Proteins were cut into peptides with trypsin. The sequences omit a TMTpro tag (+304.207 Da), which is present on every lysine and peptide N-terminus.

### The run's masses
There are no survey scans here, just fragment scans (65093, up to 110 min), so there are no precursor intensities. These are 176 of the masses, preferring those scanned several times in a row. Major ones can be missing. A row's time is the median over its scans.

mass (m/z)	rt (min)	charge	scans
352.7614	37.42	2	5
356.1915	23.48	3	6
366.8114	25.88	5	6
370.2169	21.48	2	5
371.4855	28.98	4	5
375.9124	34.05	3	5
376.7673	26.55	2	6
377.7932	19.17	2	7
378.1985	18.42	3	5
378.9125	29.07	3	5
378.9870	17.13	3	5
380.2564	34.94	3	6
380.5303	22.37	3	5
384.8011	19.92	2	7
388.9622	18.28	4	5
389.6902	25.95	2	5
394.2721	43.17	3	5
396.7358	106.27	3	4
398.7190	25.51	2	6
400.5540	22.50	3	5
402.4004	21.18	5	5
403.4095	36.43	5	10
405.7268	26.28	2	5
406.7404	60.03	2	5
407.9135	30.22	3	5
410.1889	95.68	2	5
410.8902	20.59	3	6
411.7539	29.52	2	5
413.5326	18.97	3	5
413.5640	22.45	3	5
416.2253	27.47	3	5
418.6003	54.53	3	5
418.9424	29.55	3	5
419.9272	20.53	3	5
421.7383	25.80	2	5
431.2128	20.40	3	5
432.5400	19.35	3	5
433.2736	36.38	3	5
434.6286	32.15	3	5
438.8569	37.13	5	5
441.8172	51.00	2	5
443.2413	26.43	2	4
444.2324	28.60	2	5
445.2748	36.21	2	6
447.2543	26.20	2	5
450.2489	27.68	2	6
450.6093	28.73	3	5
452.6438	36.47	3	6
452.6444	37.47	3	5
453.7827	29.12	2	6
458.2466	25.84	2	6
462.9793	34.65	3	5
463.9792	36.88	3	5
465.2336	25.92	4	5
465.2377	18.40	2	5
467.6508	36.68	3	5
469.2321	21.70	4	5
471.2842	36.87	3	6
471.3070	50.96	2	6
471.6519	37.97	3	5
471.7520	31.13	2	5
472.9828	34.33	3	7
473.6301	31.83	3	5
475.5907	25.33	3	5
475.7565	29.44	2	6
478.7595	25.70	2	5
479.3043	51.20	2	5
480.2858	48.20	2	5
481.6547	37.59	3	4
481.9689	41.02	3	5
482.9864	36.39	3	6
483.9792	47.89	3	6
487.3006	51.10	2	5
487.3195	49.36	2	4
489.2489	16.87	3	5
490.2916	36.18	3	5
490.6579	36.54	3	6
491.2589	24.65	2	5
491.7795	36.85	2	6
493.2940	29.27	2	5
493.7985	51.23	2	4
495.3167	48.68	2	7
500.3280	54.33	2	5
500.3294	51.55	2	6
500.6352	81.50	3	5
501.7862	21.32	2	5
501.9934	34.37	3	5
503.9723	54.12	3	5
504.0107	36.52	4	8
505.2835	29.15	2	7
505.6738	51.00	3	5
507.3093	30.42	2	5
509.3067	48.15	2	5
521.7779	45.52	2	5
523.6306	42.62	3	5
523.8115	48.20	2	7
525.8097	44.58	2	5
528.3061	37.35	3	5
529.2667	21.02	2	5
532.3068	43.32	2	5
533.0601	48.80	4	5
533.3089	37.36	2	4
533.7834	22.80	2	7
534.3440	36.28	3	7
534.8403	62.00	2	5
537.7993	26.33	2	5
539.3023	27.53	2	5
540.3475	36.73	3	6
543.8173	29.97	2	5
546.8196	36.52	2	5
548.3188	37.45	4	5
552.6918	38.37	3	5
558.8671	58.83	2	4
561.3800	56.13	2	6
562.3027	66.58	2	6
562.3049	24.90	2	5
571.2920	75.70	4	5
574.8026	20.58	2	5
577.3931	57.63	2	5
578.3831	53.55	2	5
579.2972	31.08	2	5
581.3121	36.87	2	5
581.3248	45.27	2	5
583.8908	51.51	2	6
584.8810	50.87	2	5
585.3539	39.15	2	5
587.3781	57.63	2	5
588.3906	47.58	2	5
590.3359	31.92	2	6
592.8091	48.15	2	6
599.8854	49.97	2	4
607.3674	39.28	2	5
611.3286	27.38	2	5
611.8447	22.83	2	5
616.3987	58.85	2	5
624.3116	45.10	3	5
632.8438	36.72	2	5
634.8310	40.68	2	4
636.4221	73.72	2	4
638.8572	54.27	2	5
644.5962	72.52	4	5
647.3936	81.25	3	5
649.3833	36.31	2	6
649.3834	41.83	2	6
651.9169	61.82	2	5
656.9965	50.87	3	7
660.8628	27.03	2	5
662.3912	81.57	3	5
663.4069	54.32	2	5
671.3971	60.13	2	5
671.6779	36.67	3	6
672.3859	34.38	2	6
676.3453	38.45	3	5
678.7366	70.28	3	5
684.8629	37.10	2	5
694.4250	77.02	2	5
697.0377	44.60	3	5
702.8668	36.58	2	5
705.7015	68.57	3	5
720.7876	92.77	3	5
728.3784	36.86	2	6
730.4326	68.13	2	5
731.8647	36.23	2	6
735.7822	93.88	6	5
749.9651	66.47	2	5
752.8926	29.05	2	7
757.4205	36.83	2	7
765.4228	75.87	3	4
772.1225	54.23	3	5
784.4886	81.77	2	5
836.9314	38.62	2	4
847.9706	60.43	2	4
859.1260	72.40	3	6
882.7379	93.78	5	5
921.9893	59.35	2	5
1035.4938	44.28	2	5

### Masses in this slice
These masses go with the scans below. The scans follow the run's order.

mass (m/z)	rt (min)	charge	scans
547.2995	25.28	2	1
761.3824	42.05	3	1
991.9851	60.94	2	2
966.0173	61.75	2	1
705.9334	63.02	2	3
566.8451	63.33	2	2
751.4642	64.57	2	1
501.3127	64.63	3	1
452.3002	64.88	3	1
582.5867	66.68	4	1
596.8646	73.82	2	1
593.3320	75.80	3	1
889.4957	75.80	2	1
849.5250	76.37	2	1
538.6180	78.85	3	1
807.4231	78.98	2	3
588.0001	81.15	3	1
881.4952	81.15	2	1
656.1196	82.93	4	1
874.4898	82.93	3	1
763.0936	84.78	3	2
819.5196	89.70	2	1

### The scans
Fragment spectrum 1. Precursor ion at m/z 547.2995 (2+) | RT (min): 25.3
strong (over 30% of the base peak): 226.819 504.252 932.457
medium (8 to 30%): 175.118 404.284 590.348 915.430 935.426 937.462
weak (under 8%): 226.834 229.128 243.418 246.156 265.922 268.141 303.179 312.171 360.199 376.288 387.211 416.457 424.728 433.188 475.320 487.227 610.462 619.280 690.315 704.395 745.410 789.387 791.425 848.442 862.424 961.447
First choice: VADNSGAR
Probability: 0.99
Next best: none in contention
Annotation:
- 175.118: y1
- 229.128: y2-NH3
- 246.156: y2
- 303.179: y3
- 376.288: a1
- 404.284: b1
- 475.320: b2
- 487.227: y5-NH3
- 504.252: y5
- 590.348: b3
- 619.280: y6
- 690.315: y7
- 704.395: b4
- 791.425: b5
- 848.442: b6

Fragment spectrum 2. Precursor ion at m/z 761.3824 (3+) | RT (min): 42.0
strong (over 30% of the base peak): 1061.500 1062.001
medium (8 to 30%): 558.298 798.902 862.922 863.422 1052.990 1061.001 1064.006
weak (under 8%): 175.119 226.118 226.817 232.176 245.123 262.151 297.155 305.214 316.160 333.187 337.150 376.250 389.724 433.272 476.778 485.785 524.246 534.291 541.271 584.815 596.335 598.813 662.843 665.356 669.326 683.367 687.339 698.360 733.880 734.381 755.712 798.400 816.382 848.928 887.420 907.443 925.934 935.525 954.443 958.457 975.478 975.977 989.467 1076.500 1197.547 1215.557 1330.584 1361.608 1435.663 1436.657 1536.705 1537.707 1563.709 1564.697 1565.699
First choice: AGYSLRDEQAAEEPQASR
Probability: 0.99
Next best: none in contention
Annotation:
- 175.119: y1
- 245.123: y2-NH3
- 262.151: y2
- 297.155: int PQA
- 305.214: tag ion
- 316.160: y3-NH3
- 333.187: y3
- 376.250: b1
- 433.272: b2
- 476.778: b6²⁺
- 534.291: b7²⁺
- 541.271: y5-NH3
- 558.298: y5
- 596.335: b3
- 598.813: b8²⁺
- 662.843: b9²⁺
- 665.356: b4-H2O
- 669.326: y6-H2O
- 683.367: b4
- 687.339: y6
- 698.360: b10²⁺
- 733.880: b11²⁺
- 734.381: b11²⁺ M+1
- 755.712: parent-NH3³⁺
- 798.400: b12²⁺
- 798.902: b12²⁺ M+1
- 816.382: y7
- 862.922: b13²⁺
- 863.422: b13²⁺ M+1
- 887.420: y8
- 935.525: b6-NH3
- 958.457: y9
- 975.478: b15²⁺
- 975.977: b15²⁺ M+1
- 1197.547: y11-H2O
- 1215.557: y11
- 1330.584: y12

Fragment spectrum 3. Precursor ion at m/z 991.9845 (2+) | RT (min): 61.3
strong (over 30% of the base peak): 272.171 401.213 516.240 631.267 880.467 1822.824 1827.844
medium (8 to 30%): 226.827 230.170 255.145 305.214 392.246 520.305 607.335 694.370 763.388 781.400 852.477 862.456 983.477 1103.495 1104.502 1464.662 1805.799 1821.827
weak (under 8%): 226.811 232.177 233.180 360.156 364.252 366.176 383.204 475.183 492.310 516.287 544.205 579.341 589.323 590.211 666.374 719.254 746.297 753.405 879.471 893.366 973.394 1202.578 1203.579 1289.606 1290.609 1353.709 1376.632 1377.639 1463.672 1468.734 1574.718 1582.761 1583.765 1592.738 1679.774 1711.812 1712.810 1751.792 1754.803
First choice: SQSSSVIPFDDDEPR
Probability: 0.99
Next best: none in contention
Annotation:
- 255.145: y2-NH3
- 272.171: y2
- 305.214: tag ion
- 360.156: int PFD
- 364.252: a1
- 383.204: y3-H2O
- 392.246: b1
- 401.213: y3
- 475.183: int PFDD
- 492.310: a2
- 516.240: y4
- 520.305: b2
- 579.341: a3
- 589.323: b3-H2O
- 590.211: int PFDDD
- 607.335: b3
- 631.267: y5
- 666.374: a4
- 694.370: b4
- 719.254: int PFDDDE
- 746.297: y6
- 753.405: a5
- 763.388: b5-H2O
- 781.400: b5
- 852.477: a6
- 862.456: b6-H2O
- 880.467: b6
- 893.366: y7
- 973.394: y8-NH3
- 983.477: parent-NH3²⁺
- 1103.495: y9
- 1104.502: y9 M+1
- 1202.578: y10
- 1203.579: y10 M+1
- 1289.606: y11
- 1290.609: y11 M+1
- 1376.632: y12
- 1463.672: y13
- 1582.761: b12
- 1583.765: b12 M+1
- 1711.812: b13
- 1712.810: b13 M+1

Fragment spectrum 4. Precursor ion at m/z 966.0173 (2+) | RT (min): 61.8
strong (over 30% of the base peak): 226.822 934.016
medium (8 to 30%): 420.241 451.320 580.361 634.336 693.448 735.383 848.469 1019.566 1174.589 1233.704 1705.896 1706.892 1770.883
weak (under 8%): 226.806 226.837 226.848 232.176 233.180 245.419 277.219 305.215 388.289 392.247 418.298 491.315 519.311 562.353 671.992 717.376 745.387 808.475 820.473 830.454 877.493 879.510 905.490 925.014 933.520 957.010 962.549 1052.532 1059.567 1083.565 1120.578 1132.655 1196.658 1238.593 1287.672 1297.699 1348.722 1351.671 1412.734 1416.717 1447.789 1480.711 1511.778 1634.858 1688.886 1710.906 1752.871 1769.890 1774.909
First choice: DVDTLGM[Oxidation]ADIEK
Probability: 0.99
Next best: none in contention
Annotation:
- 305.215: tag ion
- 392.247: a1
- 420.241: b1
- 451.320: y1
- 491.315: a2
- 519.311: b2
- 562.353: y2-H2O
- 580.361: y2
- 634.336: b3
- 693.448: y3
- 717.376: b4-H2O
- 735.383: b4
- 808.475: y4
- 820.473: a5
- 830.454: b5-H2O
- 848.469: b5
- 877.493: a6
- 879.510: y5
- 905.490: b6
- 934.016: parent-CH4SO²⁺
- 957.010: parent-H2O²⁺
- 962.549: y6-CH4SO
- 1019.566: y7-CH4SO
- 1052.532: b7
- 1059.567: b8-CH4SO
- 1083.565: y7
- 1132.655: y8-CH4SO
- 1174.589: b9-CH4SO
- 1196.658: y8
- 1233.704: y9-CH4SO
- 1238.593: b9
- 1287.672: b10-CH4SO
- 1297.699: y9
- 1348.722: y10-CH4SO
- 1351.671: b10
- 1412.734: y10
- 1416.717: b11-CH4SO
- 1447.789: y11-CH4SO
- 1480.711: b11
- 1511.778: y11

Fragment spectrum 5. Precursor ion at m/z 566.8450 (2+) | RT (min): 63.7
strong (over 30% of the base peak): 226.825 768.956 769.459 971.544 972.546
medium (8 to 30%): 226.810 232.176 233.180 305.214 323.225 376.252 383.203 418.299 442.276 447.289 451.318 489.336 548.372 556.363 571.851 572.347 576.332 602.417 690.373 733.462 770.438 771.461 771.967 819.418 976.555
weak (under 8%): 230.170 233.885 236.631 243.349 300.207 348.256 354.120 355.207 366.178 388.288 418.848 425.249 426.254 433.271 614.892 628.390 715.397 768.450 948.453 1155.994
First choice: LALMPQR
Probability: 0.85
Next best: none in contention
Annotation:
- 305.214: tag ion
- 383.203: y3-NH3
- 418.299: b1
- 489.336: b2
- 602.417: b3
- 715.397: y6
- 733.462: b4

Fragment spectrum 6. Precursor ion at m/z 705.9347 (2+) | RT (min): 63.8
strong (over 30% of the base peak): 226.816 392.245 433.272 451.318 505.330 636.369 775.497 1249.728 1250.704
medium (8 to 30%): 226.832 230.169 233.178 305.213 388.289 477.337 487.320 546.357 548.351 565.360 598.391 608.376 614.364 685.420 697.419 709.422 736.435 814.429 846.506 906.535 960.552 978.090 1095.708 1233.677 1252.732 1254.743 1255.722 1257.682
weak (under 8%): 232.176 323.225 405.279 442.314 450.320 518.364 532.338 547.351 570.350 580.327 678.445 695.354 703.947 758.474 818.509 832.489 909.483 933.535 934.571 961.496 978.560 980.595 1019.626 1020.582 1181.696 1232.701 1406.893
First choice: SIMPINK
Probability: 0.75
Next best: SIMPLNK (confidence 0.20)
Annotation for the leading candidate:
- 305.213: tag ion
- 392.245: b1
- 451.318: y1
- 477.337: a2
- 487.320: b2-H2O
- 505.330: b2
- 547.351: y2-H2O
- 565.360: y2
- 608.376: a3
- 636.369: b3
- 678.445: y3
- 697.419: parent-NH3²⁺
- 758.474: y4-NH3
- 775.497: y4
- 818.509: a5
- 846.506: b5
- 906.535: y5
- 960.552: b6
- 1019.626: y6

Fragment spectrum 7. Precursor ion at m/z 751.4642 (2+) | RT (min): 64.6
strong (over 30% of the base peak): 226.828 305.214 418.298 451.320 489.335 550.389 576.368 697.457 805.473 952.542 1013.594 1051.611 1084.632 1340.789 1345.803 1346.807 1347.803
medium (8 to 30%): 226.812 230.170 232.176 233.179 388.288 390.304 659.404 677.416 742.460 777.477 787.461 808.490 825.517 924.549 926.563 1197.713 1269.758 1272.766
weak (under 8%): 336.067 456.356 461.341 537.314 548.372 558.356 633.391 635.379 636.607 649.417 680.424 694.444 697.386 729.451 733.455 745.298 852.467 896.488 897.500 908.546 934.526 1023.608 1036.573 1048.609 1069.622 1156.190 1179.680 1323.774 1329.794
First choice: LASTQFVK
Probability: 0.99
Next best: none in contention
Annotation:
- 305.214: tag ion
- 390.304: a1
- 418.298: b1
- 451.320: y1
- 461.341: a2
- 489.335: b2
- 548.372: a3
- 550.389: y2
- 558.356: b3-H2O
- 576.368: b3
- 649.417: a4
- 659.404: b4-H2O
- 677.416: b4
- 680.424: y3-NH3
- 697.457: y3
- 742.460: parent-H2O²⁺
- 777.477: a5
- 787.461: b5-H2O
- 805.473: b5
- 808.490: y4-NH3
- 825.517: y4
- 908.546: y5-H2O
- 924.549: a6
- 926.563: y5
- 934.526: b6-H2O
- 952.542: b6
- 1013.594: y6
- 1051.611: b7
- 1084.632: y7

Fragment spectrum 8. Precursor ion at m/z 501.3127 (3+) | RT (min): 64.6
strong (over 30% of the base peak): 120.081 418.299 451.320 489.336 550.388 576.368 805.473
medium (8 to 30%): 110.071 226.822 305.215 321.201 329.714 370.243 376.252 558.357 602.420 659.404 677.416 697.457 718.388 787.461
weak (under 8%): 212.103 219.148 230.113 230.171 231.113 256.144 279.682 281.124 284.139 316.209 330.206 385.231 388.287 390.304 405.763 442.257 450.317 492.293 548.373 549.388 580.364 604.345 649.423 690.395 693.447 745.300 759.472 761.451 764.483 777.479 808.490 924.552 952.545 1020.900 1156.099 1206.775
Same neutral mass as scan 7, at another charge and at about the same time. The peaks in common include scan 7's b2, b3, b4, b5, b6, y1, y2 and y3.
First choice: LASTQFVK
Probability: 0.99
Next best: none in contention
Annotation:
- 120.081: imm(F)
- 212.103: int TQ-H2O
- 230.113: int TQ
- 305.215: tag ion
- 390.304: a1
- 418.299: b1
- 451.320: y1
- 489.336: b2
- 548.373: a3
- 550.388: y2
- 558.357: b3-H2O
- 576.368: b3
- 649.423: a4
- 659.404: b4-H2O
- 677.416: b4
- 697.457: y3
- 777.479: a5
- 787.461: b5-H2O
- 805.473: b5
- 808.490: y4-NH3
- 924.552: a6
- 952.545: b6

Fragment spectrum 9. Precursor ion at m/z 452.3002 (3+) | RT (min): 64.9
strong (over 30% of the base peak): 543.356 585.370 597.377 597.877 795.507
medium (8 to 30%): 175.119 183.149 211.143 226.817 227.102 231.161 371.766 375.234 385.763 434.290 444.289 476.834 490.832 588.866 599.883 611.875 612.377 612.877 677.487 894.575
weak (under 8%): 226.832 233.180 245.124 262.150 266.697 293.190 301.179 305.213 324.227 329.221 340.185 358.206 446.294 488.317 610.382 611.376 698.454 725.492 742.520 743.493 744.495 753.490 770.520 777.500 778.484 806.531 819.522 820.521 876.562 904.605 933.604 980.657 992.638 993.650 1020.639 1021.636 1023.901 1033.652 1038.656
First choice: RVPIPIISR
Probability: 0.99
Next best: none in contention
Annotation:
- 175.119: y1
- 183.149: int PI-CO
- 211.143: int PI
- 231.161: b1²⁺
- 245.124: y2-NH3
- 262.150: y2
- 293.190: y5²⁺
- 305.213: tag ion
- 324.227: int IPI
- 329.221: b3²⁺
- 358.206: y3-NH3
- 375.234: y3
- 385.763: b4²⁺
- 434.290: b5²⁺
- 446.294: parent-H2O³⁺
- 488.317: y4
- 490.832: b6²⁺
- 543.356: b2-NH3
- 585.370: y5
- 698.454: y6
- 742.520: a4
- 753.490: b4-NH3
- 770.520: b4
- 777.500: y7-H2O
- 778.484: y7-NH3
- 795.507: y7
- 876.562: y8-H2O
- 894.575: y8
- 980.657: b6

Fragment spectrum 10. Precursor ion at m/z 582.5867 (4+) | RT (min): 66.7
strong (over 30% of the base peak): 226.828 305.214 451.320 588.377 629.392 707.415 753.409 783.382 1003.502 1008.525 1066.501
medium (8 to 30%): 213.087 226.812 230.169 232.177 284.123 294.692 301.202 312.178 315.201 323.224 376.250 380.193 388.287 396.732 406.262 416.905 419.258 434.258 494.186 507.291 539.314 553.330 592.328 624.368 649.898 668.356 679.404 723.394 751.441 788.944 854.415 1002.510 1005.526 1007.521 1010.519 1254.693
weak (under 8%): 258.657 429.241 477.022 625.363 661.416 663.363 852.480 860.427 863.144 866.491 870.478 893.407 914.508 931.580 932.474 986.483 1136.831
First choice: TFAEIKDYYHK
Probability: 0.99
Next best: none in contention
Annotation:
- 294.692: y2²⁺
- 305.214: tag ion
- 406.262: b1
- 451.320: y1
- 553.330: b2
- 588.377: y2
- 624.368: b3
- 649.898: b6²⁺
- 661.416: int IKD
- 707.415: b7²⁺
- 751.441: y3
- 753.409: b4
- 788.944: b8²⁺
- 852.480: y8²⁺
- 866.491: b5
- 870.478: b9²⁺
- 914.508: y4

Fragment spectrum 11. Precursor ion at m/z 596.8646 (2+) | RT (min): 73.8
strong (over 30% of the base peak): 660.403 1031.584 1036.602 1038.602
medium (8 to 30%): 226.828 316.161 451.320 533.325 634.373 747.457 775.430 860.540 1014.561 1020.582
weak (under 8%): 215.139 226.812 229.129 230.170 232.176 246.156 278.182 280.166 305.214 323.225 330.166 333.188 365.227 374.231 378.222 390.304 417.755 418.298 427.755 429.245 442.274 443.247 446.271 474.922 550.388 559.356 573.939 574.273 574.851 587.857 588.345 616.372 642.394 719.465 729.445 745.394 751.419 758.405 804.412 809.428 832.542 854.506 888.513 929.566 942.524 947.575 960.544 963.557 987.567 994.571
First choice: LDTLLSAR
Probability: 0.99
Next best: none in contention
Annotation:
- 215.139: int TL
- 229.129: y2-NH3
- 246.156: y2
- 305.214: tag ion
- 316.161: y3-NH3
- 330.166: int DTL
- 333.188: y3
- 390.304: a1
- 418.298: b1
- 429.245: y4-NH3
- 443.247: int DTLL
- 446.271: y4
- 533.325: b2
- 559.356: y5
- 587.857: parent-H2O²⁺
- 634.373: b3
- 642.394: y6-H2O
- 660.403: y6
- 719.465: a4
- 729.445: b4-H2O
- 747.457: b4
- 758.405: y7-NH3
- 775.430: y7
- 832.542: a5
- 860.540: b5
- 929.566: b6-H2O
- 947.575: b6

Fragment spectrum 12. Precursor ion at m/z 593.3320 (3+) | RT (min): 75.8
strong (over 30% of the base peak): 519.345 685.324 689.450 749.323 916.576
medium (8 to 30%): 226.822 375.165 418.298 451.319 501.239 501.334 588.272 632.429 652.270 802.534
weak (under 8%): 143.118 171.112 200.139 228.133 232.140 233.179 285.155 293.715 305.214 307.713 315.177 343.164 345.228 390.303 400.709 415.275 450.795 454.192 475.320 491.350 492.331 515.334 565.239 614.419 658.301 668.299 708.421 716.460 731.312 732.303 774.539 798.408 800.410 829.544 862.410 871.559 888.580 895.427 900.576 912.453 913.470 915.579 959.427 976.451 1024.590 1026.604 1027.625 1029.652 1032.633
First choice: ITIGLNLPSGEM[Oxidation]GR
Probability: 0.99
Next best: none in contention
Annotation:
- 143.118: int IG-CO
- 171.112: int IG
- 200.139: int LN-CO
- 228.133: int LN
- 232.140: y2
- 285.155: int GLN
- 305.214: tag ion
- 315.177: y3-CH4SO
- 343.164: y7-CH4SO²⁺
- 375.165: y7²⁺
- 390.303: a1
- 418.298: b1
- 491.350: a2
- 501.239: y5-CH4SO
- 501.334: b2-H2O
- 519.345: b2
- 565.239: y5
- 588.272: y6-CH4SO
- 614.419: b3-H2O
- 632.429: b3
- 652.270: y6
- 685.324: y7-CH4SO
- 689.450: b4
- 731.312: y7-H2O
- 732.303: y7-NH3
- 749.323: y7
- 774.539: a5
- 798.408: y8-CH4SO
- 802.534: b5
- 862.410: y8
- 888.580: a6
- 912.453: y9-CH4SO
- 916.576: b6
- 959.427: y9-NH3
- 976.451: y9
- 1029.652: b7
Probably mixed in: QVAILAVAGAEK/3 at m/z 593.37, with y1 451.319, y4 708.421, b4 716.460, b5 829.544, b6 900.576

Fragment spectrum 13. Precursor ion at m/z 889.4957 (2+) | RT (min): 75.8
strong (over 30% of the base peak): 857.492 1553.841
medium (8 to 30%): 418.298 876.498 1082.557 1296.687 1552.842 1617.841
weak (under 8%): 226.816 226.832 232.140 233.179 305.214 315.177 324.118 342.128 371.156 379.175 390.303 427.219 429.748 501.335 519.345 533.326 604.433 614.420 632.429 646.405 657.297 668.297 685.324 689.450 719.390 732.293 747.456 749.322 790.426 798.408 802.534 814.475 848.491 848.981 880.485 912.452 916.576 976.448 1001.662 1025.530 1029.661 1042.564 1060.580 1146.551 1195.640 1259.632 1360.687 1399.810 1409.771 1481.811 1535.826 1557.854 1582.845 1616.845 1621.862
The same neutral mass as scan 12, at another charge and at about the same time. Shared peaks include scan 12's b3, b4, b5, b6, b7, y2, y7 and y9.
First choice: ITIGLNLPSGEM[Oxidation]GR
Probability: 0.99
Next best: none in contention
Annotation:
- 232.140: y2
- 305.214: tag ion
- 315.177: y3-CH4SO
- 371.156: int PSGE
- 379.175: y3
- 390.303: a1
- 418.298: b1
- 501.335: b2-H2O
- 519.345: b2
- 604.433: a3
- 614.420: b3-H2O
- 632.429: b3
- 685.324: y7-CH4SO
- 689.450: b4
- 732.293: y7-NH3
- 749.322: y7
- 798.408: y8-CH4SO
- 802.534: b5
- 857.492: parent-CH4SO²⁺
- 880.485: parent-H2O²⁺
- 912.452: y9-CH4SO
- 916.576: b6
- 976.448: y9
- 1001.662: a7
- 1025.530: y10-CH4SO
- 1029.661: b7
- 1082.557: y11-CH4SO
- 1146.551: y11
- 1195.640: y12-CH4SO
- 1259.632: y12
- 1296.687: y13-CH4SO
- 1360.687: y13
- 1399.810: b11

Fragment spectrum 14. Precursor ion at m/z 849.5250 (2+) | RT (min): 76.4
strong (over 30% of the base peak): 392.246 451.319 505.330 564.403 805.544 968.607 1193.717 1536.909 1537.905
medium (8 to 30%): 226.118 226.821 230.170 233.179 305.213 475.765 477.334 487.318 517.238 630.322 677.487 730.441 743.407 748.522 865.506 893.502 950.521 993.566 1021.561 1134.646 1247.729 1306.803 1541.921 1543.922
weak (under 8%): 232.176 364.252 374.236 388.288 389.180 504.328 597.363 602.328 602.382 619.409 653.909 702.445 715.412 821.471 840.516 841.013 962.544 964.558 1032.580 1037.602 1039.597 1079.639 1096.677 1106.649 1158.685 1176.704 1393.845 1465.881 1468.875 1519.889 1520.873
First choice: SLPQYGALLK
Probability: 0.99
Next best: none in contention
Annotation:
- 226.118: int PQ
- 305.213: tag ion
- 364.252: a1
- 389.180: int PQY
- 392.246: b1
- 451.319: y1
- 477.334: a2
- 487.318: b2-H2O
- 505.330: b2
- 517.238: int PQYGA
- 564.403: y2
- 597.363: y8²⁺
- 602.382: b3
- 630.322: int PQYGAL
- 653.909: y9²⁺
- 677.487: y3
- 702.445: a4
- 730.441: b4
- 748.522: y4
- 805.544: y5
- 840.516: parent-H2O²⁺
- 841.013: parent-NH3²⁺
- 865.506: a5
- 893.502: b5
- 950.521: b6
- 968.607: y6
- 993.566: a7
- 1021.561: b7
- 1079.639: y7-NH3
- 1106.649: a8
- 1134.646: b8
- 1193.717: y8
- 1247.729: b9
- 1306.803: y9

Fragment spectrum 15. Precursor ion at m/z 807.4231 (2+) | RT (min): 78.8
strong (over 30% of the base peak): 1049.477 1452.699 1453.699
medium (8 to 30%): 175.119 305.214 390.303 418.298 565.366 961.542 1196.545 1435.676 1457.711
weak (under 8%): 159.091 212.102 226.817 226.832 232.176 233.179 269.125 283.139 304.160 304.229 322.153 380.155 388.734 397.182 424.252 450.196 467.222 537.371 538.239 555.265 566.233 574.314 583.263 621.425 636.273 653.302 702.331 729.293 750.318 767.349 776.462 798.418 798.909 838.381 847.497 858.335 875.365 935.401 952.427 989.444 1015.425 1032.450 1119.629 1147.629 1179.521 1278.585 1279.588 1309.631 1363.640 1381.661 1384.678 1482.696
First choice: LFPNANWYER
Probability: 0.99
Next best: none in contention
Annotation:
- 159.091: imm(W)
- 175.119: y1
- 212.102: int PN
- 283.139: int PNA
- 304.160: y2
- 305.214: tag ion
- 390.303: a1
- 397.182: int PNAN
- 418.298: b1
- 450.196: y3-NH3
- 467.222: y3
- 537.371: a2
- 565.366: b2
- 583.263: int PNANW
- 636.273: y4-NH3
- 653.302: y4
- 750.318: y5-NH3
- 767.349: y5
- 776.462: b4
- 798.418: parent-H2O²⁺
- 798.909: parent-NH3²⁺
- 838.381: y6
- 847.497: b5
- 935.401: y7-NH3
- 952.427: y7
- 961.542: b6
- 1032.450: y8-NH3
- 1049.477: y8
- 1119.629: a7
- 1147.629: b7
- 1179.521: y9-NH3
- 1196.545: y9

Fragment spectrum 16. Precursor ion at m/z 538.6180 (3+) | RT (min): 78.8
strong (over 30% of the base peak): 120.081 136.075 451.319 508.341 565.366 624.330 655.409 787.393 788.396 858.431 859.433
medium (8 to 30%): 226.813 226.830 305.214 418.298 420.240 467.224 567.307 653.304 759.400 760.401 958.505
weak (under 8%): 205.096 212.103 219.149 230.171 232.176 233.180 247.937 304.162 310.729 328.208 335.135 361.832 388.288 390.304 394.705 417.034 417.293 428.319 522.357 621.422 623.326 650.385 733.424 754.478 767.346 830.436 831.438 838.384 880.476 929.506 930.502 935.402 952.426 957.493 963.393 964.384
Same neutral mass as scan 15, in a different charge state and at about the same time. Shared peaks include scan 15's b1, b2, y2, y3, y4, y5, y6 and y7.
First choice: LFPNANWYER
Probability: 0.99
Next best: none in contention
Annotation:
- 120.081: imm(F)
- 136.075: imm(Y)
- 304.162: y2
- 305.214: tag ion
- 390.304: a1
- 418.298: b1
- 467.224: y3
- 565.366: b2
- 653.304: y4
- 767.346: y5
- 838.384: y6
- 935.402: y7-NH3
- 952.426: y7
Probably mixed in: DFGYAVFGK/3 at m/z 537.97, with y1 451.319, y2 508.341, b2 567.307, b3 624.330, y3 655.409, y4 754.478, b4 787.393, b5 858.431, b6 957.493

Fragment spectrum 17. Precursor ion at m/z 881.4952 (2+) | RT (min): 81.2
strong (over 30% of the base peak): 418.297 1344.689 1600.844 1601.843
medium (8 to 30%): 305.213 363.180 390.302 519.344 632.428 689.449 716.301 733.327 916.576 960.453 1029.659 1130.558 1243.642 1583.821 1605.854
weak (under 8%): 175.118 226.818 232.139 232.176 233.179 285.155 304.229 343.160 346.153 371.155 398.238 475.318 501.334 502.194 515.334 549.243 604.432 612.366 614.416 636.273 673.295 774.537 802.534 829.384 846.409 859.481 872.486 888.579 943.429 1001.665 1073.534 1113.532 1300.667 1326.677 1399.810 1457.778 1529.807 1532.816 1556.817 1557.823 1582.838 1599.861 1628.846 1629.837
Compared with scan 12, this peptide measures about 16.00 Da lighter. The peaks in common include that scan's b1, b2, b3, b4, b5, b6, b7 and y2. Shifted by that mass: scan 12's y5 to 549.243, y6 to 636.273, y7 to 733.327, y8 to 846.409, y9 to 960.453.
First choice: ITIGLNLPSGEMGR
Probability: 0.99
Next best: none in contention
Annotation:
- 175.118: y1
- 232.139: y2
- 285.155: int GLN
- 305.213: tag ion
- 346.153: y3-NH3
- 363.180: y3
- 371.155: int PSGE
- 390.302: a1
- 398.238: int IGLN
- 418.297: b1
- 501.334: b2-H2O
- 502.194: int PSGEM
- 519.344: b2
- 549.243: y5
- 604.432: a3
- 614.416: b3-H2O
- 632.428: b3
- 636.273: y6
- 689.449: b4
- 716.301: y7-NH3
- 733.327: y7
- 774.537: a5
- 802.534: b5
- 829.384: y8-NH3
- 846.409: y8
- 872.486: parent-H2O²⁺
- 888.579: a6
- 916.576: b6
- 943.429: y9-NH3
- 960.453: y9
- 1001.665: a7
- 1029.659: b7
- 1073.534: y10
- 1113.532: y11-NH3
- 1130.558: y11
- 1243.642: y12
- 1326.677: y13-H2O
- 1344.689: y13
- 1399.810: b11

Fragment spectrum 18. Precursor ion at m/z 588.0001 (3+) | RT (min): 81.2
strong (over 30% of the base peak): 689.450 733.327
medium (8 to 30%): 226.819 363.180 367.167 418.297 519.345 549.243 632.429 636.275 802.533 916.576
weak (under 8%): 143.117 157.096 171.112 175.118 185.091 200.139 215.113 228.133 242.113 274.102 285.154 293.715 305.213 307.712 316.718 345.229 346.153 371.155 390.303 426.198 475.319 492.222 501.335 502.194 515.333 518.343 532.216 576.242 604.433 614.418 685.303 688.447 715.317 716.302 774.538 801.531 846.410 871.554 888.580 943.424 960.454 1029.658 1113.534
Same neutral mass as scan 17, at another charge and at about the same time. Shared peaks include that scan's b7, y1, y3, y5, y6, y7, y8 and y9.
First choice: ITIGLNLPSGEMGR
Probability: 0.99
Next best: none in contention
Annotation:
- 143.117: int IG-CO
- 157.096: int PS-CO
- 171.112: int IG
- 175.118: y1
- 185.091: int PS
- 200.139: int LN-CO
- 215.113: y2-NH3
- 228.133: int LN
- 242.113: int PSG
- 274.102: int SGE
- 285.154: int GLN
- 305.213: tag ion
- 346.153: y3-NH3
- 363.180: y3
- 367.167: y7²⁺
- 371.155: int PSGE
- 390.303: a1
- 418.297: b1
- 492.222: y4
- 501.335: b2-H2O
- 502.194: int PSGEM
- 519.345: b2
- 532.216: y5-NH3
- 549.243: y5
- 604.433: a3
- 614.418: b3-H2O
- 632.429: b3
- 636.275: y6
- 689.450: b4
- 715.317: y7-H2O
- 716.302: y7-NH3
- 733.327: y7
- 774.538: a5
- 802.533: b5
- 846.410: y8
- 888.580: a6
- 916.576: b6
- 943.424: y9-NH3
- 960.454: y9
- 1029.658: b7
- 1113.534: y11-NH3

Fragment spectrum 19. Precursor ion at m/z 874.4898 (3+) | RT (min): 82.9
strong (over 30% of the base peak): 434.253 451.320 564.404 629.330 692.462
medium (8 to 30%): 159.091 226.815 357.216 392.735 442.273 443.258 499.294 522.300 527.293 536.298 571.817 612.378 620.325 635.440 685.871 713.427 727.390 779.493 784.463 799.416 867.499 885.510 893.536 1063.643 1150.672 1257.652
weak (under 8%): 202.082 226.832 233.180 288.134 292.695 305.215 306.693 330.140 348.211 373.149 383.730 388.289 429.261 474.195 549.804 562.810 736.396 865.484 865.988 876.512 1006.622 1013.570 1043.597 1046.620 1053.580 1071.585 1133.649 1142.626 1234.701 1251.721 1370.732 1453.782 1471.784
First choice: HGITATWADLTSGLNSGAIK
Probability: 0.99
Next best: none in contention
Annotation:
- 159.091: imm(W)
- 202.082: int NS
- 288.134: int TW
- 305.215: tag ion
- 306.693: b3²⁺
- 330.140: int NSGA
- 348.211: b4-H2O²⁺
- 357.216: b4²⁺
- 373.149: int WAD
- 383.730: b5-H2O²⁺
- 392.735: b5²⁺
- 434.253: b6-H2O²⁺
- 442.273: b1
- 443.258: b6²⁺
- 451.320: y1
- 474.195: int TWAD
- 499.294: b2
- 527.293: b7-H2O²⁺
- 536.298: b7²⁺
- 562.810: b8-H2O²⁺
- 564.404: y2
- 571.817: b8²⁺
- 612.378: b3
- 620.325: b9-H2O²⁺
- 629.330: b9²⁺
- 635.440: y3
- 685.871: b10²⁺
- 692.462: y4
- 713.427: b4
- 727.390: b11-H2O²⁺
- 736.396: b11²⁺
- 779.493: y5
- 784.463: b5
- 799.416: b13-H2O²⁺
- 867.499: b6-H2O
- 876.512: y6-NH3
- 885.510: b6
- 893.536: y6
- 1006.622: y7
- 1043.597: a7
- 1046.620: y8-NH3
- 1053.580: b7-H2O
- 1063.643: y8
- 1071.585: b7
- 1133.649: y9-NH3
- 1142.626: b8
- 1150.672: y9
- 1234.701: y10-NH3
- 1251.721: y10
- 1257.652: b9
- 1370.732: b10
- 1453.782: b11-H2O
- 1471.784: b11

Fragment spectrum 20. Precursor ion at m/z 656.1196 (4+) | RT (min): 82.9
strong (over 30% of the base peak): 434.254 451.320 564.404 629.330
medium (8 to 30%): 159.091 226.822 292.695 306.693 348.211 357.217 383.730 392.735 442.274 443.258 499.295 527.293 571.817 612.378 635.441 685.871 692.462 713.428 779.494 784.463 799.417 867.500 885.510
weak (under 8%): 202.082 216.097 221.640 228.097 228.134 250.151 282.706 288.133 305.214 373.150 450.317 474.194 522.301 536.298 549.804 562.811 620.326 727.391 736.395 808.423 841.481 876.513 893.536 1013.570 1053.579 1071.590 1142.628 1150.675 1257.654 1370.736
The same neutral mass as scan 19, at another charge and at about the same time. Shared peaks include that scan's b11²⁺, y1, y2, y3, y4, y5, y6 and y9.
First choice: HGITATWADLTSGLNSGAIK
Probability: 0.99
Next best: none in contention
Annotation:
- 159.091: imm(W)
- 202.082: int NS
- 216.097: int SGA
- 221.640: b1²⁺
- 228.134: int LN
- 250.151: b2²⁺
- 282.706: y2²⁺
- 288.133: int TW
- 305.214: tag ion
- 306.693: b3²⁺
- 348.211: b4-H2O²⁺
- 357.217: b4²⁺
- 373.150: int WAD
- 383.730: b5-H2O²⁺
- 392.735: b5²⁺
- 434.254: b6-H2O²⁺
- 442.274: b1
- 443.258: b6²⁺
- 451.320: y1
- 474.194: int TWAD
- 499.295: b2
- 527.293: b7-H2O²⁺
- 536.298: b7²⁺
- 562.811: b8-H2O²⁺
- 564.404: y2
- 571.817: b8²⁺
- 612.378: b3
- 620.326: b9-H2O²⁺
- 629.330: b9²⁺
- 635.441: y3
- 685.871: b10²⁺
- 692.462: y4
- 713.428: b4
- 727.391: b11-H2O²⁺
- 736.395: b11²⁺
- 779.494: y5
- 784.463: b5
- 799.417: b13-H2O²⁺
- 808.423: b13²⁺
- 867.500: b6-H2O
- 876.513: y6-NH3
- 885.510: b6
- 893.536: y6
- 1053.579: b7-H2O
- 1071.590: b7
- 1142.628: b8
- 1150.675: y9
- 1257.654: b9
- 1370.736: b10

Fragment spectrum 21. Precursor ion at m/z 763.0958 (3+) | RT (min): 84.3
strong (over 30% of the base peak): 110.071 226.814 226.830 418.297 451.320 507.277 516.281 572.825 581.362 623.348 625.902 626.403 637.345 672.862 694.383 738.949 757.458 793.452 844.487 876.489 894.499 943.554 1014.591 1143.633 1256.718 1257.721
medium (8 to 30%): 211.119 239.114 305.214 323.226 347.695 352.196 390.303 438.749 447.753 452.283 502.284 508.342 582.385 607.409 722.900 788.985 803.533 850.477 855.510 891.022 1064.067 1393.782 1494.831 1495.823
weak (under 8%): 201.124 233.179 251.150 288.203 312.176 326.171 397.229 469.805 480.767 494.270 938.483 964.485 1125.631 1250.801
First choice: FGNAVTHLEAVSPLSTLAR
Probability: 0.99
Next best: none in contention
Annotation:
- 110.071: imm(H)
- 201.124: int VT
- 211.119: int TH-CO
- 239.114: int TH
- 251.150: int HL
- 305.214: tag ion
- 352.196: int THL
- 452.283: b1
- 507.277: b7-H2O²⁺
- 516.281: b7²⁺
- 572.825: b8²⁺
- 623.348: b3
- 637.345: b9²⁺
- 672.862: b10²⁺
- 694.383: b4
- 757.458: y7
- 793.452: b5
- 844.487: y8
- 876.489: b6-H2O
- 894.499: b6
- 943.554: y9
- 1014.591: y10
- 1125.631: y11-H2O
- 1143.633: y11
- 1256.718: y12
- 1257.721: y12 M+1
- 1393.782: y13
- 1494.831: y14
- 1495.823: y14 M+1

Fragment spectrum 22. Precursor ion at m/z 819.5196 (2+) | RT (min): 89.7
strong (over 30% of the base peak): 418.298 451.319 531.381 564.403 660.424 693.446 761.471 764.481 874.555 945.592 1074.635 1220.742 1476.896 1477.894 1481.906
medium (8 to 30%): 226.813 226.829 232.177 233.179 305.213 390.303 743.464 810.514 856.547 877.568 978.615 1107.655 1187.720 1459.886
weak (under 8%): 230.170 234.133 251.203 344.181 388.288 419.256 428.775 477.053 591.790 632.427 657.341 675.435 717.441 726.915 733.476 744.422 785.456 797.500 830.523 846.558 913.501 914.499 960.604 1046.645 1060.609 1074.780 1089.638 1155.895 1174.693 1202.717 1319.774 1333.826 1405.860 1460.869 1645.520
First choice: ILETLAEIK
Probability: 0.99
Next best: none in contention
Annotation:
- 305.213: tag ion
- 344.181: int LET
- 390.303: a1
- 418.298: b1
- 451.319: y1
- 531.381: b2
- 564.403: y2
- 632.427: a3
- 660.424: b3
- 675.435: y3-H2O
- 693.446: y3
- 733.476: a4
- 743.464: b4-H2O
- 761.471: b4
- 764.481: y4
- 810.514: parent-H2O²⁺
- 846.558: a5
- 856.547: b5-H2O
- 874.555: b5
- 877.568: y5
- 945.592: b6
- 960.604: y6-H2O
- 978.615: y6
- 1046.645: a7
- 1074.635: b7
- 1089.638: y7-H2O
- 1107.655: y7
- 1187.720: b8
- 1220.742: y8

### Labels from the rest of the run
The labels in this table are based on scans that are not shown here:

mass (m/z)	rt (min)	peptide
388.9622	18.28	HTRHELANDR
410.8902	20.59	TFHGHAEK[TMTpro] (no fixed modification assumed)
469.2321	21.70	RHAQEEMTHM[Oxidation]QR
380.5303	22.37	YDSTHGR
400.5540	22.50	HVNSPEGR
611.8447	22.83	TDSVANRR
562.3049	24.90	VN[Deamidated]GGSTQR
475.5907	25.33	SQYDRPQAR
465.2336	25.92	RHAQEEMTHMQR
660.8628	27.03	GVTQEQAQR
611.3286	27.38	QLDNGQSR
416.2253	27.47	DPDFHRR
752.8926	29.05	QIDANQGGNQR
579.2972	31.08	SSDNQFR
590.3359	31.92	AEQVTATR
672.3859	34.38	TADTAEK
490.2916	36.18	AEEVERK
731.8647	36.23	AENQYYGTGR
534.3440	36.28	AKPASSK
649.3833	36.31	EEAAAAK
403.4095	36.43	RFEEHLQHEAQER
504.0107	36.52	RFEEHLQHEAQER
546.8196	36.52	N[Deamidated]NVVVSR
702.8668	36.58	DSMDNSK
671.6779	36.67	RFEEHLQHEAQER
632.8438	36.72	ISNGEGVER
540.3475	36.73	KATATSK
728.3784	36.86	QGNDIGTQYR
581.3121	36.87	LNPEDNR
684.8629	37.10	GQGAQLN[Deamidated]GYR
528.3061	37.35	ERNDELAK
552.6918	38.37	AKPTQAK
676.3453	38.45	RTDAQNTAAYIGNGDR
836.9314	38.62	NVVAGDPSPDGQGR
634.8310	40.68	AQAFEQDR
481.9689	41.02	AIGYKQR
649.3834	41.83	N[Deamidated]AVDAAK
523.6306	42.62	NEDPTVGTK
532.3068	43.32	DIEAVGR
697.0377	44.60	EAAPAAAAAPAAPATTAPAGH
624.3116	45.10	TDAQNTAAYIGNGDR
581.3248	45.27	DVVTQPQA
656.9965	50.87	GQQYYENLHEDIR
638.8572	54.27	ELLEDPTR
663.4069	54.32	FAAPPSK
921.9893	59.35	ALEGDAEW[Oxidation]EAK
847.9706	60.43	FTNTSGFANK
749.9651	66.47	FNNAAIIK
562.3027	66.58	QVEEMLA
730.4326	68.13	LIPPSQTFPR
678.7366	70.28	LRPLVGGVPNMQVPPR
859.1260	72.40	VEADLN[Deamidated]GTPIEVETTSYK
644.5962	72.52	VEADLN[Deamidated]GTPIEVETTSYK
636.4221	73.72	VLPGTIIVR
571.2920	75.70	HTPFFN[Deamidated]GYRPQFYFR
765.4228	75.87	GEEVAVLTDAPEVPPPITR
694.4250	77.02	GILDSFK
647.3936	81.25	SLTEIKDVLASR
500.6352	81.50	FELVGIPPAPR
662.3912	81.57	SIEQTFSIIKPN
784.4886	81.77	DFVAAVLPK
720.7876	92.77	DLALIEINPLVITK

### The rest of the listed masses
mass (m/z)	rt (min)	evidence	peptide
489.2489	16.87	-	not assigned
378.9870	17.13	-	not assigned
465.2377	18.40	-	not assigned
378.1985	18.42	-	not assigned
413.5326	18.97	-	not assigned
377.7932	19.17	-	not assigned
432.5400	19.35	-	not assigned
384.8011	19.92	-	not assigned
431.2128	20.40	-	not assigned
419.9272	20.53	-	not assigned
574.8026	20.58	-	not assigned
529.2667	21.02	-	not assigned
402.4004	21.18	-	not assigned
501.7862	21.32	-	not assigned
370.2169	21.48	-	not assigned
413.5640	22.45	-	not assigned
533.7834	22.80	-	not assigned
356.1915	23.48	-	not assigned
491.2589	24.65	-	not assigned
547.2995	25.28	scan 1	VADNSGAR
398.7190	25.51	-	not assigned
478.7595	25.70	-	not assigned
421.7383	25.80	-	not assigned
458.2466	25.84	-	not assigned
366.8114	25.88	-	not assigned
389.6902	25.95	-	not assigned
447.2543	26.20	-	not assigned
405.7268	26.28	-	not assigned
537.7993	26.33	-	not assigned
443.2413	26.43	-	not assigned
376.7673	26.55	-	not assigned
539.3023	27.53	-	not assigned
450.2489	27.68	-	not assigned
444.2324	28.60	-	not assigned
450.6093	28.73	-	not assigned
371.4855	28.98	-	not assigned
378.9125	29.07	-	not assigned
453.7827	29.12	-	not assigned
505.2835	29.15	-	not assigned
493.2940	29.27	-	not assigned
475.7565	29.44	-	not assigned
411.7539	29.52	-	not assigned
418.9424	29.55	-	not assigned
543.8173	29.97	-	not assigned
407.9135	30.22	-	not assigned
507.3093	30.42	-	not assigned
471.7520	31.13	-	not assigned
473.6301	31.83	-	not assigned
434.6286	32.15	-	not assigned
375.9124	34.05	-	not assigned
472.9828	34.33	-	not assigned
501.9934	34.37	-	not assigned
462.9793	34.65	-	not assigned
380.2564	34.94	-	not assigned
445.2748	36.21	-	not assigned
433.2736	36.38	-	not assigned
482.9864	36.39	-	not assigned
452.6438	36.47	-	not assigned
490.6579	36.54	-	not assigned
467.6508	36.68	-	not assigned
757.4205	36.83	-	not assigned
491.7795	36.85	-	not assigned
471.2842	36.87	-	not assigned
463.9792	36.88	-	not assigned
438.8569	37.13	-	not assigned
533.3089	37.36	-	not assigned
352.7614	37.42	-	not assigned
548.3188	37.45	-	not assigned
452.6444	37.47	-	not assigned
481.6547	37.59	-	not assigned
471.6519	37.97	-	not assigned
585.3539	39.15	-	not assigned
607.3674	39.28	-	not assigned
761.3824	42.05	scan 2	AGYSLRDEQAAEEPQASR
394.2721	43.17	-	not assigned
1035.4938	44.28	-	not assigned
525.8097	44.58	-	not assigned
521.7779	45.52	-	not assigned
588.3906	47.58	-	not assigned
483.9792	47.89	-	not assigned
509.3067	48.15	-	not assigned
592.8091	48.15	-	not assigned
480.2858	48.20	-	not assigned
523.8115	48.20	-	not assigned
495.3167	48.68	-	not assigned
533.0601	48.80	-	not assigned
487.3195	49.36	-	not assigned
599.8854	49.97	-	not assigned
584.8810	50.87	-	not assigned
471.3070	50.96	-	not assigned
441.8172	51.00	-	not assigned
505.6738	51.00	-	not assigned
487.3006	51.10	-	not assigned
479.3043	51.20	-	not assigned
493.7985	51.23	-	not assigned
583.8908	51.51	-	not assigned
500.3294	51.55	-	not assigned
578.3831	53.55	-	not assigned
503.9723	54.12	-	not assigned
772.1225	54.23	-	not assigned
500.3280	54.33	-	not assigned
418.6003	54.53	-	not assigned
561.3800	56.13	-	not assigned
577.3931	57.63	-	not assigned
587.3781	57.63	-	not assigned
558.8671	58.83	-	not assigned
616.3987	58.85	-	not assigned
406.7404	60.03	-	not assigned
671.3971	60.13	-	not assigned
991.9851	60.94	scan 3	SQSSSVIPFDDDEPR
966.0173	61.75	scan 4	DVDTLGM[Oxidation]ADIEK
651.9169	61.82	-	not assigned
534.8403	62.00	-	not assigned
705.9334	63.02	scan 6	SIMPINK (I or L uncertain)
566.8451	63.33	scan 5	LALMPQR
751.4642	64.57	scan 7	LASTQFVK
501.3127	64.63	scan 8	LASTQFVK
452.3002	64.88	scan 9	RVPIPIISR
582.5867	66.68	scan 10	TFAEIKDYYHK
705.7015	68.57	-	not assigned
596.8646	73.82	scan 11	LDTLLSAR
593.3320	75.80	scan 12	ITIGLNLPSGEM[Oxidation]GR
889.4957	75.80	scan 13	ITIGLNLPSGEM[Oxidation]GR
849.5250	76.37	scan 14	SLPQYGALLK
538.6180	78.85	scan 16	LFPNANWYER
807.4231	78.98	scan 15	LFPNANWYER
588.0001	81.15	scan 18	ITIGLNLPSGEMGR
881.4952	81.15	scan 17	ITIGLNLPSGEMGR
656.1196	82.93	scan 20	HGITATWADLTSGLNSGAIK
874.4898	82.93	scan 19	HGITATWADLTSGLNSGAIK
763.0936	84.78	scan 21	FGNAVTHLEAVSPLSTLAR
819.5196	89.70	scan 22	ILETLAEIK
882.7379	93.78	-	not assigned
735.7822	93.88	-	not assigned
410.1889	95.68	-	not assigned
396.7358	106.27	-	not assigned